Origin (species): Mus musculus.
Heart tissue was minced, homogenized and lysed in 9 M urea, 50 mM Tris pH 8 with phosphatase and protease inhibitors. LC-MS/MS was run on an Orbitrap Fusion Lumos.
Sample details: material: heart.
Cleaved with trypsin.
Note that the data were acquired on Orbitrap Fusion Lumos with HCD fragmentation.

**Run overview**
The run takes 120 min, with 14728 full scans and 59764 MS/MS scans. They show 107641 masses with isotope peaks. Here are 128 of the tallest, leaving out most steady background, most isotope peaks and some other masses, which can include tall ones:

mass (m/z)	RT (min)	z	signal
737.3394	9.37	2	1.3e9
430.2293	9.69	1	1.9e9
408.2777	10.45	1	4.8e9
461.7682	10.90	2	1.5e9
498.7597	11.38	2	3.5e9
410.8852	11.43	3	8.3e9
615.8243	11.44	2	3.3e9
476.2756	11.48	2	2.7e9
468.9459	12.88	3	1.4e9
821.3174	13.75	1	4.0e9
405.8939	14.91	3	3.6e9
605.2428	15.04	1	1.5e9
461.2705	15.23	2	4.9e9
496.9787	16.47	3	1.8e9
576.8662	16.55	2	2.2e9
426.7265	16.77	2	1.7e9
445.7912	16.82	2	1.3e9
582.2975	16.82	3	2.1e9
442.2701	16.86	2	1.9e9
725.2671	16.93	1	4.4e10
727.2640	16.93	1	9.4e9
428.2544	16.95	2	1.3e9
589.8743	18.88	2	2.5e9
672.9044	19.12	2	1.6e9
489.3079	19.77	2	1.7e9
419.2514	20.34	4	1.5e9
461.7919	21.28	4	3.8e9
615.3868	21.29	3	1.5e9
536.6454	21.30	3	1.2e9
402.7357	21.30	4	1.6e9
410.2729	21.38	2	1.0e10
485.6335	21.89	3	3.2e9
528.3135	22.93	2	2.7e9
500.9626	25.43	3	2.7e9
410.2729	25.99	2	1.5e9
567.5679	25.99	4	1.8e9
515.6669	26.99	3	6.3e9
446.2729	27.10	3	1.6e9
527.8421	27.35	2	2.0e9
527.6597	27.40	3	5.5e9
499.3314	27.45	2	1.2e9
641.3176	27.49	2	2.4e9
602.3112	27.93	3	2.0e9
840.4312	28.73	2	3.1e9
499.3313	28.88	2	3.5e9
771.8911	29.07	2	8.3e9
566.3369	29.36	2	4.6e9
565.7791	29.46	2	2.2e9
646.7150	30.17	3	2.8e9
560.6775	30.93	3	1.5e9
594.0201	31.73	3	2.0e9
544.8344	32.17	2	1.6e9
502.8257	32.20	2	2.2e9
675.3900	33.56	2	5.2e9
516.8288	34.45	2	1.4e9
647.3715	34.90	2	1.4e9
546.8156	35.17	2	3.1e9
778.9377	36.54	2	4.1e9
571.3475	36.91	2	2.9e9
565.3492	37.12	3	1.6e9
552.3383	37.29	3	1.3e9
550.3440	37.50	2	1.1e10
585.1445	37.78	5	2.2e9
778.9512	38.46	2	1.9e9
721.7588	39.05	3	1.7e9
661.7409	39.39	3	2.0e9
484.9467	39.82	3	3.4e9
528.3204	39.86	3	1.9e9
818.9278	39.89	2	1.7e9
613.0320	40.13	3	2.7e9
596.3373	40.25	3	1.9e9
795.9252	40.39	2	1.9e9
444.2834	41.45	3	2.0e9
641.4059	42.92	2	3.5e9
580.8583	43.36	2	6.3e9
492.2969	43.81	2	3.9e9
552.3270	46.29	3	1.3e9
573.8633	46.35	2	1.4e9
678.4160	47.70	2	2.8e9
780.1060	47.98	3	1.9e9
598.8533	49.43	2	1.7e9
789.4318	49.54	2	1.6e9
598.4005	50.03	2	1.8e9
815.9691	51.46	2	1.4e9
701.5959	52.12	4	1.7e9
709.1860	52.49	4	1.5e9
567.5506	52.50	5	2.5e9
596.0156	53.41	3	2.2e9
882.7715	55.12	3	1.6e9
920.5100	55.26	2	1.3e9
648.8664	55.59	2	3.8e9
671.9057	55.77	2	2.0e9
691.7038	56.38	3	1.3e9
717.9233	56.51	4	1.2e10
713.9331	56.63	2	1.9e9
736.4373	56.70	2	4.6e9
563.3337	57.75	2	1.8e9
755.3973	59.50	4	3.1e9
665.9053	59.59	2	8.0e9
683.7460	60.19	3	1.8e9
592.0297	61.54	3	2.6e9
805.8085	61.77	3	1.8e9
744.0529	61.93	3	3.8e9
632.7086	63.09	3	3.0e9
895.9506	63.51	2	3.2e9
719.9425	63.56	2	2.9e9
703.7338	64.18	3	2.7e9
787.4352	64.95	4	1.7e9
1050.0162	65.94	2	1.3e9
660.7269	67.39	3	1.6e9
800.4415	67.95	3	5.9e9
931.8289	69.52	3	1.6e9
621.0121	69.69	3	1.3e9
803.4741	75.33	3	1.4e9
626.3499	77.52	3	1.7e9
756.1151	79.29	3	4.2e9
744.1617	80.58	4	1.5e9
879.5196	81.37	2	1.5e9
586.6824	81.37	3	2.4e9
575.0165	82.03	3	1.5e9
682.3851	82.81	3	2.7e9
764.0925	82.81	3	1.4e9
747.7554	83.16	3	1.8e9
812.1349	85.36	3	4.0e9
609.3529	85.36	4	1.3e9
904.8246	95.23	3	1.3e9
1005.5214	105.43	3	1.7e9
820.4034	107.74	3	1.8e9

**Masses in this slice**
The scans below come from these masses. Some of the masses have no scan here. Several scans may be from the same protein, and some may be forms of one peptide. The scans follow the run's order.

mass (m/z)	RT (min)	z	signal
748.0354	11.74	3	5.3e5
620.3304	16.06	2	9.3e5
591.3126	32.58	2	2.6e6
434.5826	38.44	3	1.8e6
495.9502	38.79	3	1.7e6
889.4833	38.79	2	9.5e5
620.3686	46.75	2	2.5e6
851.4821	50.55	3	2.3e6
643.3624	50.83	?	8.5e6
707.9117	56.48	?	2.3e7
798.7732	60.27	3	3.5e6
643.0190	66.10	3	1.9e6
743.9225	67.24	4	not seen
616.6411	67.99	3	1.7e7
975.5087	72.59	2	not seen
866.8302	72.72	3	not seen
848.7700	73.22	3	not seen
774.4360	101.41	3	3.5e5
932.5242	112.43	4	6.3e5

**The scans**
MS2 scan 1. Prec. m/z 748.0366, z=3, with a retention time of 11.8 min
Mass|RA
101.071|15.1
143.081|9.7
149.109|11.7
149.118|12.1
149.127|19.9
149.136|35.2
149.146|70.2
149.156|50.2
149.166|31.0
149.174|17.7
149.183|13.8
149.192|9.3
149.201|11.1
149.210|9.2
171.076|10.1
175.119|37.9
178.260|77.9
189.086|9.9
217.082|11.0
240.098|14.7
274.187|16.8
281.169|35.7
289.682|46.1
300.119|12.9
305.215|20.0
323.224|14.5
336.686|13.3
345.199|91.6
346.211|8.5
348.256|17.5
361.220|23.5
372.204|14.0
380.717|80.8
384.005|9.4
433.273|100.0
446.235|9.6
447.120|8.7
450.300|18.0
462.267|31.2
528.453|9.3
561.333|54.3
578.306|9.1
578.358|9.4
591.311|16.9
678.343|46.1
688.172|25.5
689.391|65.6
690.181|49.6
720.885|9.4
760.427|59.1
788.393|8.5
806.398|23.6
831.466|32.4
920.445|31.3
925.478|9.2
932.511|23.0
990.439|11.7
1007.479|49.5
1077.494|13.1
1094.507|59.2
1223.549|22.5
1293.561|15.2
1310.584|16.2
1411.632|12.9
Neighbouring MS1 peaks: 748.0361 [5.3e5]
Rank 1: [+304.2071]-QQQAATSESSNQSETSVR (very high, 99%)
Ion assignments:
433.273 → b1
689.391 → b3
1094.507 → y10
760.427 → b4
561.333 → b2
1007.479 → y9
678.343 → y6
175.119 → y1
831.466 → b5
920.445 → y8
462.267 → y4
806.398 → y7
361.220 → y3
932.511 → b6
1223.549 → y11
305.215 → cleaved tag
591.311 → y5
274.187 → y2
1310.584 → y12
1293.561 → y12-NH3
101.071 → imm(Q)
1411.632 → y13
217.082 → internal-SE
171.076 → internal-TS-H2O
189.086 → internal-TS
143.081 → internal-AA
788.393 → y7-H2O

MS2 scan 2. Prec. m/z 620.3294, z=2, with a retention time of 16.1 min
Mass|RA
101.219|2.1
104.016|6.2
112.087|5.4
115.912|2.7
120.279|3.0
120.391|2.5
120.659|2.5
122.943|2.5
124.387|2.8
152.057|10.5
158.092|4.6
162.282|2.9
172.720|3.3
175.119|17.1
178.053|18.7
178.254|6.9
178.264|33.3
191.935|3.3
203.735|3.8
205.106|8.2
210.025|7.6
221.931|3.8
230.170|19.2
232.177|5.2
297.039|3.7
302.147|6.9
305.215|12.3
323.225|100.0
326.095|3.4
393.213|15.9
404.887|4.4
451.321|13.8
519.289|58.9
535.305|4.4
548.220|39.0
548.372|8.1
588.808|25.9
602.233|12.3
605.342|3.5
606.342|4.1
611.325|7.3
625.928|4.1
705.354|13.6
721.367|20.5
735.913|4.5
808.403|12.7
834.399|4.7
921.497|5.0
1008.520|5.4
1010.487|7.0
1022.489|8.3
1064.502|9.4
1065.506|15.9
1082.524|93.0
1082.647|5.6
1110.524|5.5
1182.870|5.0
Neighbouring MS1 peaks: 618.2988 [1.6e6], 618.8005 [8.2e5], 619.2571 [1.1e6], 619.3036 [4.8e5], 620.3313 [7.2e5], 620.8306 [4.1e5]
Rank 1: [+304.2071]-TEADSISGR (very high, 99%)
Ion assignments:
519.289 → y5
721.367 → b4
175.119 → y1
705.354 → y7
808.403 → b5
305.215 → cleaved tag
611.325 → p-H2O²⁺
302.147 → y3-NH3
1008.520 → b7
112.087 → imm(R-NH3)
834.399 → y8
158.092 → y1-NH3
535.305 → b2
606.342 → b3

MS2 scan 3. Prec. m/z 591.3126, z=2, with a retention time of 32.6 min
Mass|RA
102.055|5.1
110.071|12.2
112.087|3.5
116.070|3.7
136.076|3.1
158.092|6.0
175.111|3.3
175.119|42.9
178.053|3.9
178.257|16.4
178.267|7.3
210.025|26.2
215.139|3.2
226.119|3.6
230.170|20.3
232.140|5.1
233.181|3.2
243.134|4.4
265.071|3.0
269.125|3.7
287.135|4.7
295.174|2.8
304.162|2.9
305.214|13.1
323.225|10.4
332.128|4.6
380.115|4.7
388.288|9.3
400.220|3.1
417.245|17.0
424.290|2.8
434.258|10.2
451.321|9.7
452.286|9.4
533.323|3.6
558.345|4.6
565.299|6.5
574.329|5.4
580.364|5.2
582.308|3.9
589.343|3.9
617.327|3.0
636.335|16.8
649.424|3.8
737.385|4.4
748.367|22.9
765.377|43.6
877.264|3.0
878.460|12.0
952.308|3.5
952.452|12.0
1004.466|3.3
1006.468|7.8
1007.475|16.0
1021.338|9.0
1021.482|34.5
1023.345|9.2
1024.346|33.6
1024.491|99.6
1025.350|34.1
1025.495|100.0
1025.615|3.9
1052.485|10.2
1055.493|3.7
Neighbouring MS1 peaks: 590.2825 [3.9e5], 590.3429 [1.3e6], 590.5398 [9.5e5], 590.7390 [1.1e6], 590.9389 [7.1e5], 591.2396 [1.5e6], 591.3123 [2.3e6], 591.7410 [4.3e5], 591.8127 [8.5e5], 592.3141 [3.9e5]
Rank 1: [+304.2071]-EMAELER (very high, 99%)
Ion assignments:
765.377 → b4
175.119 → y1
748.367 → y6
417.245 → y3
636.335 → b3
305.214 → cleaved tag
878.460 → b5
434.258 → b1
565.299 → b2
158.092 → y1-NH3
102.055 → imm(E)
287.135 → y2-NH3
332.128 → internal-MAE
737.385 → a4
582.308 → p-H2O²⁺
112.087 → imm(R-NH3)
400.220 → y3-NH3
617.327 → y5
304.162 → y2

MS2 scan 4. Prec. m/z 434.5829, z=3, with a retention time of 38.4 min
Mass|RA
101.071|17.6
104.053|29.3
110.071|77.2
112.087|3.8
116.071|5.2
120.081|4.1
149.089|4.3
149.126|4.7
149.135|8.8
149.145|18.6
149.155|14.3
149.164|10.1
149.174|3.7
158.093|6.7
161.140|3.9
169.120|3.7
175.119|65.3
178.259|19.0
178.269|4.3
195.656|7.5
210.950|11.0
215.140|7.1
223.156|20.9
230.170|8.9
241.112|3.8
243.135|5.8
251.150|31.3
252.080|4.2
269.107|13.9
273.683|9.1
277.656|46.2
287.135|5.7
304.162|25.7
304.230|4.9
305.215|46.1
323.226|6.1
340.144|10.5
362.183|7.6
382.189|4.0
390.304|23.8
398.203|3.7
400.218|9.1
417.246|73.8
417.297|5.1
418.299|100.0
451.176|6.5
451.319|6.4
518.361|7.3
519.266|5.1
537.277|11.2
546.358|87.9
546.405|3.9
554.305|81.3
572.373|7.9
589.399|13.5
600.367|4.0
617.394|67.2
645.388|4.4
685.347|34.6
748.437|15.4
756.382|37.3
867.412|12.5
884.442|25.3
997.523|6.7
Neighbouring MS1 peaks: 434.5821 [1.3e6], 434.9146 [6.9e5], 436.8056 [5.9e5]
Rank 1: [+304.2071]-LQAMHLER (very high, 99%)
Ion assignments:
418.299 → b1
546.358 → b2
554.305 → y4
110.071 → imm(H)
417.246 → y3
617.394 → b3
175.119 → y1
277.656 → y4²⁺
305.215 → cleaved tag
756.382 → y6
685.347 → y5
251.150 → internal-HL
104.053 → imm(M)
304.162 → y2
884.442 → y7
390.304 → a1
223.156 → internal-HL-CO
101.071 → imm(Q)
748.437 → b4
269.107 → internal-MH
589.399 → a3
867.412 → y7-NH3
537.277 → y4-NH3
340.144 → internal-AMH
400.218 → y3-NH3
518.361 → a2
215.140 → internal-LE-CO
158.093 → y1-NH3
243.135 → internal-LE
287.135 → y2-NH3
382.189 → internal-MHL
600.367 → b3-NH3
112.087 → imm(R-NH3)
241.112 → internal-MH-CO

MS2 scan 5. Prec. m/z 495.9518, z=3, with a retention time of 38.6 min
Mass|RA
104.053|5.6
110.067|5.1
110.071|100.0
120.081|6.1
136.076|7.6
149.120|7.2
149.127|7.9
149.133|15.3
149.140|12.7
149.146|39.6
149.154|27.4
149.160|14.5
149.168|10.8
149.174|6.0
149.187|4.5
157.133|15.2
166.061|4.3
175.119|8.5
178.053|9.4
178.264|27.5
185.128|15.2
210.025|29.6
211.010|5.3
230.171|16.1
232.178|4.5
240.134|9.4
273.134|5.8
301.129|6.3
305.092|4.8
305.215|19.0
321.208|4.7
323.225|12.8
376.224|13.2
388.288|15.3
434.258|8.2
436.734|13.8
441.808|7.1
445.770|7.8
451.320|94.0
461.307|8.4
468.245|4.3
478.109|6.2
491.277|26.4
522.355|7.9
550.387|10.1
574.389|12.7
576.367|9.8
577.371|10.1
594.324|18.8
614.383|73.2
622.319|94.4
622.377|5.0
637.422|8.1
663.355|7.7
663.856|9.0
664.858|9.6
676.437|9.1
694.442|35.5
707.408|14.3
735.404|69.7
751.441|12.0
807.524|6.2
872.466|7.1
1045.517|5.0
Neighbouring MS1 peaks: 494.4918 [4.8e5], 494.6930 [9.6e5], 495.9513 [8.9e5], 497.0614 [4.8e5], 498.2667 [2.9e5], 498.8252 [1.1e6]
Rank 1: [+304.2071]-EGMLHYK[+304.2071] (very high, 99%)
Ion assignments:
110.071 → imm(H)
622.319 → b3
451.320 → y1
614.383 → y2
735.404 → b4
491.277 → b2
305.215 → cleaved tag
594.324 → a3
707.408 → a4
436.734 → b5²⁺
376.224 → y3²⁺
751.441 → y3
434.258 → b1
136.076 → imm(Y)
872.466 → b5
301.129 → internal-HY
273.134 → internal-HY-CO
104.053 → imm(M)

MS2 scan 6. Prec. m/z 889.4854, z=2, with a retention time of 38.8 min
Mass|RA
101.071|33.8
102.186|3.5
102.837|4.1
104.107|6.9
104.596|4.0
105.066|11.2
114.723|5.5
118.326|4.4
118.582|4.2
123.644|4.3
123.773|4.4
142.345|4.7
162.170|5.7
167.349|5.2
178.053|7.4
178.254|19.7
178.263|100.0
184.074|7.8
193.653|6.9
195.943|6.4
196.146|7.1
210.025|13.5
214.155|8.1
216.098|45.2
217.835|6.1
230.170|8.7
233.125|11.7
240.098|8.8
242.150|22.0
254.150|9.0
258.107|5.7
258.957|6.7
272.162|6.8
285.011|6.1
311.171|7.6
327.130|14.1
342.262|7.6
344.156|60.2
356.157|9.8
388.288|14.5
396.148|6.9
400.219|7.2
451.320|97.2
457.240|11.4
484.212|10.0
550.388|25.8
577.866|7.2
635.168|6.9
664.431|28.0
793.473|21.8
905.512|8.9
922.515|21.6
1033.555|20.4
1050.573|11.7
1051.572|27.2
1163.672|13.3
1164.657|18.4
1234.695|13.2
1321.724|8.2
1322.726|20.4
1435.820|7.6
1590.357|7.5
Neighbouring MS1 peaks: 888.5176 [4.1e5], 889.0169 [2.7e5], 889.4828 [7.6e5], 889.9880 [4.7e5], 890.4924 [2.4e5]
Rank 1: SQQLSALQEENVK[+304.2071] (very high, 99%)
Ion assignments:
451.320 → y1
344.156 → b3
216.098 → b2
101.071 → imm(Q)
664.431 → y3
550.388 → y2
242.150 → internal-QL
793.473 → y4
922.515 → y5
1033.555 → y6-NH3
327.130 → b3-NH3
1234.695 → y8
1050.573 → y6
457.240 → b4
254.150 → internal-LSA-H2O
240.098 → internal-QE-H2O
1321.724 → y9
214.155 → internal-QL-CO
400.219 → internal-QLSA
272.162 → internal-LSA
258.107 → internal-QE

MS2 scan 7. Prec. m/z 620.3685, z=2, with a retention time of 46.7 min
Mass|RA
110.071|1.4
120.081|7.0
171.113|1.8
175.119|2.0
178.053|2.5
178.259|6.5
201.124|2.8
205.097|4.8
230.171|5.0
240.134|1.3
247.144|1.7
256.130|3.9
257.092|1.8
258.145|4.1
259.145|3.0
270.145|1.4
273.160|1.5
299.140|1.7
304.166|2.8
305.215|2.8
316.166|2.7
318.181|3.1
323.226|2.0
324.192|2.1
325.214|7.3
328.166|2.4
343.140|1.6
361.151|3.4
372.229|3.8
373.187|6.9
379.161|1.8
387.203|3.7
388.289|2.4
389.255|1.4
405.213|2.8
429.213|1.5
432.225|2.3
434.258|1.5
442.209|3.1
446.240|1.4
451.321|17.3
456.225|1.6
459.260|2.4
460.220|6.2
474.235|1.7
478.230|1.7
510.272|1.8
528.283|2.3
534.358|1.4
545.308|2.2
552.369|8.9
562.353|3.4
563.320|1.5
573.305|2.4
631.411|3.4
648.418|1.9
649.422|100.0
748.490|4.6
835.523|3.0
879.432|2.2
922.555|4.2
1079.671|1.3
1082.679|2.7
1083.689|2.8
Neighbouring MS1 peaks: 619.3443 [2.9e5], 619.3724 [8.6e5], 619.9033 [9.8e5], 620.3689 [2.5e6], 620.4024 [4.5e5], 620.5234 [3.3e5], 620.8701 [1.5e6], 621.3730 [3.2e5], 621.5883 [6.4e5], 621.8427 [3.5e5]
Rank 1: FGISSVPTK[+304.2071] (very high, 99%)
Ion assignments:
649.422 → y3
451.321 → y1
552.369 → y2
120.081 → imm(F)
205.097 → b2
748.490 → y4
922.555 → y6
258.145 → internal-GIS
387.203 → b4-H2O
631.411 → y3-H2O
318.181 → b3
835.523 → y5
305.215 → cleaved tag
201.124 → internal-IS
405.213 → b4
573.305 → b6-H2O
171.113 → internal-GI
474.235 → b5-H2O
534.358 → y2-H2O
240.134 → internal-GIS-H2O

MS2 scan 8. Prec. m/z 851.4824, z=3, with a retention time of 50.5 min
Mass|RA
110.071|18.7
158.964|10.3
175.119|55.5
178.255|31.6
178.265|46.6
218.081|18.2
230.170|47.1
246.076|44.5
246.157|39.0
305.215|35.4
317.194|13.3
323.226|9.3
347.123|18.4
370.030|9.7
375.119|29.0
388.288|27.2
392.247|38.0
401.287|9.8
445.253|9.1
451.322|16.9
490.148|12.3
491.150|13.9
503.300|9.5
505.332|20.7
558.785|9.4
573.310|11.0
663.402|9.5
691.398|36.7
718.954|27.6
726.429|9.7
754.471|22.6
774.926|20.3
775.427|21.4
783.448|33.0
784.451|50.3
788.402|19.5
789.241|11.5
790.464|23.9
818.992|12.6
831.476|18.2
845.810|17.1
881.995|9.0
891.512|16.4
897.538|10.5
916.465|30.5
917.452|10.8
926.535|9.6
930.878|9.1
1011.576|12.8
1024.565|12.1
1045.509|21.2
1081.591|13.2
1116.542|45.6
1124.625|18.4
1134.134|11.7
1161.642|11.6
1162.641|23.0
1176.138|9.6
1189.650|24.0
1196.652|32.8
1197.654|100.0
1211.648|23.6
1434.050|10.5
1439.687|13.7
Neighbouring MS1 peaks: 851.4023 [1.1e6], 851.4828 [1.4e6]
Rank 1: [+304.2071]-SIGEVTLK[+304.2071]AEQSQQQAAR (very high, 99%)
Ion assignments:
175.119 → y1
1116.542 → y10
246.157 → y2
392.247 → b1
691.398 → b4
305.215 → cleaved tag
916.465 → y8
718.954 → b8²⁺
790.464 → b5
754.471 → b9²⁺
775.427 → y11²⁺ M+1
1045.509 → y9
505.332 → b2
774.926 → y11²⁺
788.402 → y7
831.476 → y12²⁺
845.810 → p-NH3³⁺
891.512 → b6
317.194 → y3
818.992 → b10²⁺
1024.565 → y16²⁺
573.310 → y5
926.535 → b12²⁺
663.402 → a4
445.253 → y4
881.995 → y13²⁺

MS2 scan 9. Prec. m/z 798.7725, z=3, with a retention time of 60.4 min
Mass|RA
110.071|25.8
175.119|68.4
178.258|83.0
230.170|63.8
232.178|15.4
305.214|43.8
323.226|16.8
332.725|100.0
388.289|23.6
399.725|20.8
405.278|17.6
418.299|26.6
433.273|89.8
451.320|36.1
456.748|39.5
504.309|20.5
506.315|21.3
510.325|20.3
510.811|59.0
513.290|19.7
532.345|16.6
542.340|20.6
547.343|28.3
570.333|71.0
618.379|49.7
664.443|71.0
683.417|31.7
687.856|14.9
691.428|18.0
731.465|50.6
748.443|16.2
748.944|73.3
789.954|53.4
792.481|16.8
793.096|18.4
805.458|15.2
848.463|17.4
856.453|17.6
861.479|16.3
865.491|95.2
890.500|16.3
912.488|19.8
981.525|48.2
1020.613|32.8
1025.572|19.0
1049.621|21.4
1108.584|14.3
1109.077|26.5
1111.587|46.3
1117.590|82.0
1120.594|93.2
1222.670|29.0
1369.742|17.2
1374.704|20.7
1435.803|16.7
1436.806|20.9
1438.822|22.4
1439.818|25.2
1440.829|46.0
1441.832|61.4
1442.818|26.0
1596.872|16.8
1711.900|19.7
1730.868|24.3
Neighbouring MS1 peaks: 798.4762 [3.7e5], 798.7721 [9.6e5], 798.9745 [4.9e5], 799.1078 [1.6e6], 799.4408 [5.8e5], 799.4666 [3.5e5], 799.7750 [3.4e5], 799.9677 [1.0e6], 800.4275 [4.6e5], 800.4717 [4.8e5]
Rank 1: [+304.2071]-QHIDNLFSDLQDGK[+304.2071]R (very high, 99%)
Ion assignments:
332.725 → y3²⁺
433.273 → b1
570.333 → b2
664.443 → y3
175.119 → y1
510.811 → y6²⁺
981.525 → y14²⁺
305.214 → cleaved tag
456.748 → b5²⁺
1020.613 → y6
683.417 → b3
1222.670 → y8
110.071 → imm(H)
1730.868 → b12
399.725 → b4²⁺
1374.704 → b9
542.340 → a2
912.488 → b5
1711.900 → y12
513.290 → b6²⁺
1025.572 → b6
793.096 → p-NH3³⁺
856.453 → y12²⁺
405.278 → a1
1369.742 → y9
1596.872 → y11
890.500 → y5-NH3
687.856 → b9²⁺

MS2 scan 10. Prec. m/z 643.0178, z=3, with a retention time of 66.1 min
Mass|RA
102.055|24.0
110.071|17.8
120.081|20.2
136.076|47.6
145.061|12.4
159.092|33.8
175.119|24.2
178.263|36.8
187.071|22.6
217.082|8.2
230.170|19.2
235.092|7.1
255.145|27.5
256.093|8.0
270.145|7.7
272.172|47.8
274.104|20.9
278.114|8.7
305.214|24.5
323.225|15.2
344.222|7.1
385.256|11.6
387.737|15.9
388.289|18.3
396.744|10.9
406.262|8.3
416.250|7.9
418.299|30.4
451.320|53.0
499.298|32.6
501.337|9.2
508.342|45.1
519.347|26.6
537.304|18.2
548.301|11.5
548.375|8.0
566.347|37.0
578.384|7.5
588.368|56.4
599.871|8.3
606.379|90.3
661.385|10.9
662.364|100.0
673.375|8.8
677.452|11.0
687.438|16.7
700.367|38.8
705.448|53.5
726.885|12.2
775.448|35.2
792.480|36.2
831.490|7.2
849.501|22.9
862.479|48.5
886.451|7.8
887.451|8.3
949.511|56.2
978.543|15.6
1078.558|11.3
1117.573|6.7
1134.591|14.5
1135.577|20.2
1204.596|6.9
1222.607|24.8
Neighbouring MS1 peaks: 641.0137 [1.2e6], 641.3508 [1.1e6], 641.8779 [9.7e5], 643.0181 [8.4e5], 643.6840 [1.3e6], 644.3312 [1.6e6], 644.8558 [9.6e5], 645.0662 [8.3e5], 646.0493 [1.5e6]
Rank 1: [+304.2071]-LTSVSGESSLYNLPR (high, 90%)
Ion assignments:
662.364 → y5
606.379 → b3
588.368 → b3-H2O
949.511 → y8
705.448 → b4
862.479 → y7
272.172 → y2
136.076 → imm(Y)
792.480 → b5
775.448 → y6
499.298 → y4
418.299 → b1
255.145 → y2-NH3
519.347 → b2
1222.607 → y11
305.214 → cleaved tag
175.119 → y1
102.055 → imm(E)
849.501 → b6
187.071 → internal-GE
274.104 → internal-SGE
1135.577 → y10
687.438 → b4-H2O
978.543 → b7
1134.591 → b9-H2O
145.061 → internal-SG
385.256 → y3
1078.558 → y9
677.452 → a4
501.337 → b2-H2O
278.114 → internal-YN
217.082 → internal-ES
256.093 → internal-SGE-H2O
578.384 → a3
831.490 → b6-H2O
1204.596 → y11-H2O
1117.573 → y10-H2O

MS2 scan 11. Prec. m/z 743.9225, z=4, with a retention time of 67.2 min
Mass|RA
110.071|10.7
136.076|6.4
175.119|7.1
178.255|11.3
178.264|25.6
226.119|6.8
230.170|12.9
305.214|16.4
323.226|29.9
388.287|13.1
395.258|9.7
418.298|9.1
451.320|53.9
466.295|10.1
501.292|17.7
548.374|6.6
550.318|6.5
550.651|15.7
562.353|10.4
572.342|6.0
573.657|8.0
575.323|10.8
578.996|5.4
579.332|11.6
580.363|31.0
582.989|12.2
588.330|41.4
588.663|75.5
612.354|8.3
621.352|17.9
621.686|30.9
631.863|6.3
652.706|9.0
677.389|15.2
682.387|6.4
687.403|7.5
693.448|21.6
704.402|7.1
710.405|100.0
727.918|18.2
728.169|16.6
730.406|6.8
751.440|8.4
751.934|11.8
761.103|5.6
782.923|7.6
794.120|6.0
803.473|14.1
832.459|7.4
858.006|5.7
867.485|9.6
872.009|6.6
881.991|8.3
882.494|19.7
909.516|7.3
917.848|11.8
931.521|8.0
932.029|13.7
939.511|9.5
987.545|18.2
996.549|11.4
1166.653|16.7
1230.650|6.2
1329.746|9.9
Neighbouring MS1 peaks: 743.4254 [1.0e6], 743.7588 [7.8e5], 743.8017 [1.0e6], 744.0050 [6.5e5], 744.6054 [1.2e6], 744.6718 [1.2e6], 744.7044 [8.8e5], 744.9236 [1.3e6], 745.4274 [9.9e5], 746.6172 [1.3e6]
Rank 1: [+304.2071]-LHQK[+304.2071]EEQFN[+0.9840]VLSSELEK[+304.2071] at M+1 (low, 45%); or [+304.2071]-LHQK[+304.2071]EEQFNVLSSELEK[+304.2071] at M+2 (very low, 35%); or [+304.2071]-LHQK[+304.2071]EEQ[+0.9840]FNVLSSELEK[+304.2071] at M+1 (very low, 5%)
A deamidated peptide is hard to tell from a heavier isotope of the unmodified one.
Ion assignments, taking the likeliest candidate:
588.663 → b9³⁺
451.320 → y1
580.363 → y2
621.686 → b10³⁺
693.448 → y3
882.494 → b9²⁺
501.292 → b7³⁺
305.214 → cleaved tag
550.651 → b8³⁺ M+1
932.029 → b10²⁺
996.549 → y6
110.071 → imm(H)
562.353 → y2-H2O
418.298 → b1
751.440 → b7²⁺
687.403 → b6²⁺
909.516 → y5
550.318 → b8³⁺

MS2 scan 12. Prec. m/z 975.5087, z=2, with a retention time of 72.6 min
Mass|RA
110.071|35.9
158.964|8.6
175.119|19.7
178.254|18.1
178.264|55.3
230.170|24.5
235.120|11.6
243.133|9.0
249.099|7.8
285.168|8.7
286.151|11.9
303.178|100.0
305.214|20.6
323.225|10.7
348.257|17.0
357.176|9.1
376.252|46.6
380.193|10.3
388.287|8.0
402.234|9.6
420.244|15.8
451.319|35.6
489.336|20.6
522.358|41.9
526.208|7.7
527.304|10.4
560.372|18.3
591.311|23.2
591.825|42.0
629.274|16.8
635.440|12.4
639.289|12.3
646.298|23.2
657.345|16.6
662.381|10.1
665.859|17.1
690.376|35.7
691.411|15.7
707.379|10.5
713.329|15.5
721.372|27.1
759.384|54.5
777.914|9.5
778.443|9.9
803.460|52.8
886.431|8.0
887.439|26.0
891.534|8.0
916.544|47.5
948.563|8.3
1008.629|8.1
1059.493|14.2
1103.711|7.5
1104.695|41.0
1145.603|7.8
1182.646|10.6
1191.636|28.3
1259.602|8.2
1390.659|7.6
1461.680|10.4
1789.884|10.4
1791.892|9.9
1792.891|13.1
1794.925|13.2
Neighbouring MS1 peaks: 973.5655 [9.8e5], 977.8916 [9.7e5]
Rank 1: [+304.2071]-AIAMSLGQDIPMDQR (very high, 99%)
Ion assignments:
303.178 → y2
759.384 → y6
376.252 → b1
1191.636 → b9
646.298 → y5
489.336 → b2
305.214 → cleaved tag
175.119 → y1
560.372 → b3
348.257 → a1
629.274 → y5-NH3
691.411 → b4
1059.493 → y9
286.151 → y2-NH3
1461.680 → y13
778.443 → b5
357.176 → internal-QDI
285.168 → y2-H2O
948.563 → b7
1259.602 → y11
891.534 → b6
1390.659 → y12

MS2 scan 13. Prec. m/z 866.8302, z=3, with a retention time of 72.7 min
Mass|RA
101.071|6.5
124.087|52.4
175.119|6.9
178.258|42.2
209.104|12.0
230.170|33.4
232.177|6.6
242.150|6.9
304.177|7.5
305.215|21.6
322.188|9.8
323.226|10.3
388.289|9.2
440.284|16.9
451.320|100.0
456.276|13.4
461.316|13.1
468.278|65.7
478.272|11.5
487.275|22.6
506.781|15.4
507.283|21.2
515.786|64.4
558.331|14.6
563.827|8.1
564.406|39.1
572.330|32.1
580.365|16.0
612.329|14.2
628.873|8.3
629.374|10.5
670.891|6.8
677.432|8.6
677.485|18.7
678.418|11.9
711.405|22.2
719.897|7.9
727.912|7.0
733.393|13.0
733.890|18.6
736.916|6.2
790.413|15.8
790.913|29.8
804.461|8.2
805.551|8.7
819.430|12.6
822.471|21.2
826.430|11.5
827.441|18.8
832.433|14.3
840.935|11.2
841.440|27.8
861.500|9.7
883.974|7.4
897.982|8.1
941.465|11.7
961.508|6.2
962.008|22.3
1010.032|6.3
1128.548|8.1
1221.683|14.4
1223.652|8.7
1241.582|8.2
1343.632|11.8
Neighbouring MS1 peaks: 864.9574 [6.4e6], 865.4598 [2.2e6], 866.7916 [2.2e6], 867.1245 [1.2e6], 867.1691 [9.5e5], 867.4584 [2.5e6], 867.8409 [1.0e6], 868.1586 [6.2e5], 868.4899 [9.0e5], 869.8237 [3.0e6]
Rank 1: [+304.2071]-RPPGGPGGGGELENTLQLIK[+304.2071] (high, 90%)
Ion assignments:
451.320 → y1
564.406 → y2
790.913 → b14²⁺ M+1
305.215 → cleaved tag
677.485 → y3
733.890 → b13²⁺ M+1
790.413 → b14²⁺
832.433 → b15-NH3²⁺
612.329 → b11²⁺
461.316 → b1
733.393 → b13²⁺
840.935 → b15²⁺
1223.652 → b11
805.551 → y4
101.071 → imm(Q)
961.508 → b17²⁺

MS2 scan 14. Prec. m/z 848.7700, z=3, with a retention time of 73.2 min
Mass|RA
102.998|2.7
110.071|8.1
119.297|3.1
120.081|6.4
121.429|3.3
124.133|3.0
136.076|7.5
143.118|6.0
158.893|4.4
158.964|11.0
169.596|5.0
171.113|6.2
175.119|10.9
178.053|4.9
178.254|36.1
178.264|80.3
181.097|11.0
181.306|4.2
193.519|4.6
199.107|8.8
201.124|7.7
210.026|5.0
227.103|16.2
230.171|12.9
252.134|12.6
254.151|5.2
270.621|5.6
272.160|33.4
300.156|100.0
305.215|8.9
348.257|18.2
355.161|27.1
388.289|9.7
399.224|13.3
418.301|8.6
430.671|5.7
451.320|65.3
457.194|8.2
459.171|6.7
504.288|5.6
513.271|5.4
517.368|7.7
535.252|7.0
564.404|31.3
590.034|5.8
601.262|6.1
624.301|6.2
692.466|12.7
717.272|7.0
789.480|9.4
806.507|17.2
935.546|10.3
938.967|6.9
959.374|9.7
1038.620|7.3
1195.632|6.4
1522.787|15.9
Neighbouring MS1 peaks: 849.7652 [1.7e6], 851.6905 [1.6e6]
Rank 1: [+42.0106]-SGLVPTAPEQPTEEMENQIK[+304.2071] (very high, 99%)
Ion assignments:
300.156 → b3
451.320 → y1
272.160 → a3
564.404 → y2
355.161 → internal-PEQ
806.507 → y4
227.103 → internal-PE
1522.787 → y10
399.224 → b4
692.466 → y3
181.097 → internal-PT-H2O
935.546 → y5
789.480 → y4-NH3
305.215 → cleaved tag
199.107 → internal-PT
457.194 → internal-PTEE
717.272 → internal-PTEEME
938.967 → y13²⁺
1195.632 → y7
624.301 → internal-PTAPEQ
171.113 → internal-GL
143.118 → internal-GL-CO

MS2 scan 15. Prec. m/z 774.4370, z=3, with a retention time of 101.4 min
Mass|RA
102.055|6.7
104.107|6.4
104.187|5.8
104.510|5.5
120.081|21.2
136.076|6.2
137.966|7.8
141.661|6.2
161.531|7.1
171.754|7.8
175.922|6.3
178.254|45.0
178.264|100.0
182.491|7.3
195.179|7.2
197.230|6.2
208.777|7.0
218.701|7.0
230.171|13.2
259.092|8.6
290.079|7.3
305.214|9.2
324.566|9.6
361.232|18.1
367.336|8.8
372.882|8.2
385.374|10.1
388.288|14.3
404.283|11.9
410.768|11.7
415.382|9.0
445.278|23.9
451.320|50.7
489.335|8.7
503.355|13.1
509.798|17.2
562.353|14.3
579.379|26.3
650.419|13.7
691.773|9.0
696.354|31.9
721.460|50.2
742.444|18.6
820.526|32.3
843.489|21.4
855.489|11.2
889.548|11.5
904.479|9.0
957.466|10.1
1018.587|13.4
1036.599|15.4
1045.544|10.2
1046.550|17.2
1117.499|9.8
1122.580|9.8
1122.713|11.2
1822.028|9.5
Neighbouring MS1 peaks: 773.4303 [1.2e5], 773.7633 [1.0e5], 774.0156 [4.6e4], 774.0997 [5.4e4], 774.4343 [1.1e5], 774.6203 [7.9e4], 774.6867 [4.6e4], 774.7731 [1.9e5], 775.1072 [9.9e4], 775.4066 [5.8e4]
Rank 1: [+304.2071]-VVFAVSELEEATYQK[+304.2071] (very high, 99%)
Ion assignments:
451.320 → y1
721.460 → b4
820.526 → b5
579.379 → y2
843.489 → y4
120.081 → imm(F)
742.444 → y3
1036.599 → b7
562.353 → y2-NH3
650.419 → b3
1018.587 → b7-H2O
503.355 → b2
404.283 → b1
889.548 → b6-H2O
305.214 → cleaved tag
102.055 → imm(E)
136.076 → imm(Y)

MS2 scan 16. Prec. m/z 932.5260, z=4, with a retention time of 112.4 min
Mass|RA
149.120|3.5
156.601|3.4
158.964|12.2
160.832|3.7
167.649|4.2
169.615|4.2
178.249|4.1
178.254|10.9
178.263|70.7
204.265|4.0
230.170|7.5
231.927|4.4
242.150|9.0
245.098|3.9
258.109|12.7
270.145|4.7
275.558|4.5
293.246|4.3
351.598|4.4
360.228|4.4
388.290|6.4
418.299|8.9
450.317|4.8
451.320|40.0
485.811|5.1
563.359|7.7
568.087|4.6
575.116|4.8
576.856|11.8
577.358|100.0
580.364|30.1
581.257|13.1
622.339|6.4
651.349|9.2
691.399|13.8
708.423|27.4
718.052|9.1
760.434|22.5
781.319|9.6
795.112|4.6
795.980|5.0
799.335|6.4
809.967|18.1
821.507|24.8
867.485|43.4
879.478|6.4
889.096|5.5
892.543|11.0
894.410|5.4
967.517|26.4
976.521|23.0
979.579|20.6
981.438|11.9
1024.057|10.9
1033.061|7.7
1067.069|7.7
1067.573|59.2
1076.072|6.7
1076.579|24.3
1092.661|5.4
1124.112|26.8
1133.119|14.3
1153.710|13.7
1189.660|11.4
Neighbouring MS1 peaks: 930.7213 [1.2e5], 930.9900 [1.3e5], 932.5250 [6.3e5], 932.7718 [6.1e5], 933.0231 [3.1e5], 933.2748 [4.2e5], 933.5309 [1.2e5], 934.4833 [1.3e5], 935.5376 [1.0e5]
Rank 1: [+304.2071]-LESSK[+304.2071]PPGDVDMSLSLLQEISALQEK[+304.2071] (very high, 99%)
Ion assignments:
577.358 → b5²⁺
1067.573 → b15-H2O²⁺
867.485 → b11²⁺
451.320 → y1
580.364 → y2
708.423 → y3
1124.112 → b16-H2O²⁺
967.517 → b13-H2O²⁺
821.507 → y4
1076.579 → b15²⁺
976.521 → b13²⁺
760.434 → b9²⁺
979.579 → y6
809.967 → b10²⁺
1133.119 → b16²⁺
691.399 → y3-NH3
1153.710 → b5
581.257 → internal-PPGDVD
258.109 → internal-QE
1189.660 → b17²⁺
892.543 → y5
1024.057 → b14-H2O²⁺
242.150 → internal-LQ
418.299 → b1
1033.061 → b14²⁺
1092.661 → y7

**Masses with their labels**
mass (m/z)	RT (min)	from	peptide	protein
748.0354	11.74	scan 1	[+304.2071]-QQQAATSESSNQSETSVR	Huwe1
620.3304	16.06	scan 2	[+304.2071]-TEADSISGR	Olfml3
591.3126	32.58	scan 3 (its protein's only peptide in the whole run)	[+304.2071]-EMAELER	Commd5 (rests on one peptide)
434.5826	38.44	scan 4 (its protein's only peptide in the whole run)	[+304.2071]-LQAMHLER	Nsun2 (rests on one peptide)
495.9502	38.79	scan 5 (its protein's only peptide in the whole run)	[+304.2071]-EGMLHYK[+304.2071]	Plekhm2 (rests on one peptide)
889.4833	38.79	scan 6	SQQLSALQEENVK[+304.2071]	Clip1
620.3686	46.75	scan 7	FGISSVPTK[+304.2071]	Sarnp
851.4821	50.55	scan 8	[+304.2071]-SIGEVTLK[+304.2071]AEQSQQQAAR	Clip1
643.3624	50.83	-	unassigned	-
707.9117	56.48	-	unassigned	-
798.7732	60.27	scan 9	[+304.2071]-QHIDNLFSDLQDGK[+304.2071]R	Dmd
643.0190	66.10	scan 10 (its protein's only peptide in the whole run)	[+304.2071]-LTSVSGESSLYNLPR	Gab1 (rests on one peptide)
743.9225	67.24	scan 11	[+304.2071]-LHQK[+304.2071]EEQFN[+0.9840]VLSSELEK[+304.2071] at M+1 (uncertain)	Clip1
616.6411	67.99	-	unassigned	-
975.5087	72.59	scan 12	[+304.2071]-AIAMSLGQDIPMDQR	Huwe1
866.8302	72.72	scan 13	[+304.2071]-RPPGGPGGGGELENTLQLIK[+304.2071]	Olfml3
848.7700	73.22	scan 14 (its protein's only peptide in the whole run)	[+42.0106]-SGLVPTAPEQPTEEMENQIK[+304.2071]	Plscr4 (rests on one peptide)
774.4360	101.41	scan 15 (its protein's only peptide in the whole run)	[+304.2071]-VVFAVSELEEATYQK[+304.2071]	Gdap2 (rests on one peptide)
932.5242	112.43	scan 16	[+304.2071]-LESSK[+304.2071]PPGDVDMSLSLLQEISALQEK[+304.2071]	Clip1

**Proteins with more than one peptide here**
- Scans 1 and 12: 2 peptides of E3 ubiquitin-protein ligase HUWE1 (Huwe1, Q7TMY8). These scans cover residues 1378-1392 and 3789-3806 of its 4377 residues.
- Scans 2 and 13: 2 peptides of Olfactomedin-like protein 3 (Olfml3, Q8BK62). These scans cover residues 78-86 and 224-243 of its 406 residues.
- Scans 6, 8, 11 and 16: 4 peptides of CAP-Gly domain-containing linker protein 1 (Clip1, Q922J3). These scans cover residues 486-511, 834-850, 931-948 and 1122-1134 of its 1391 residues.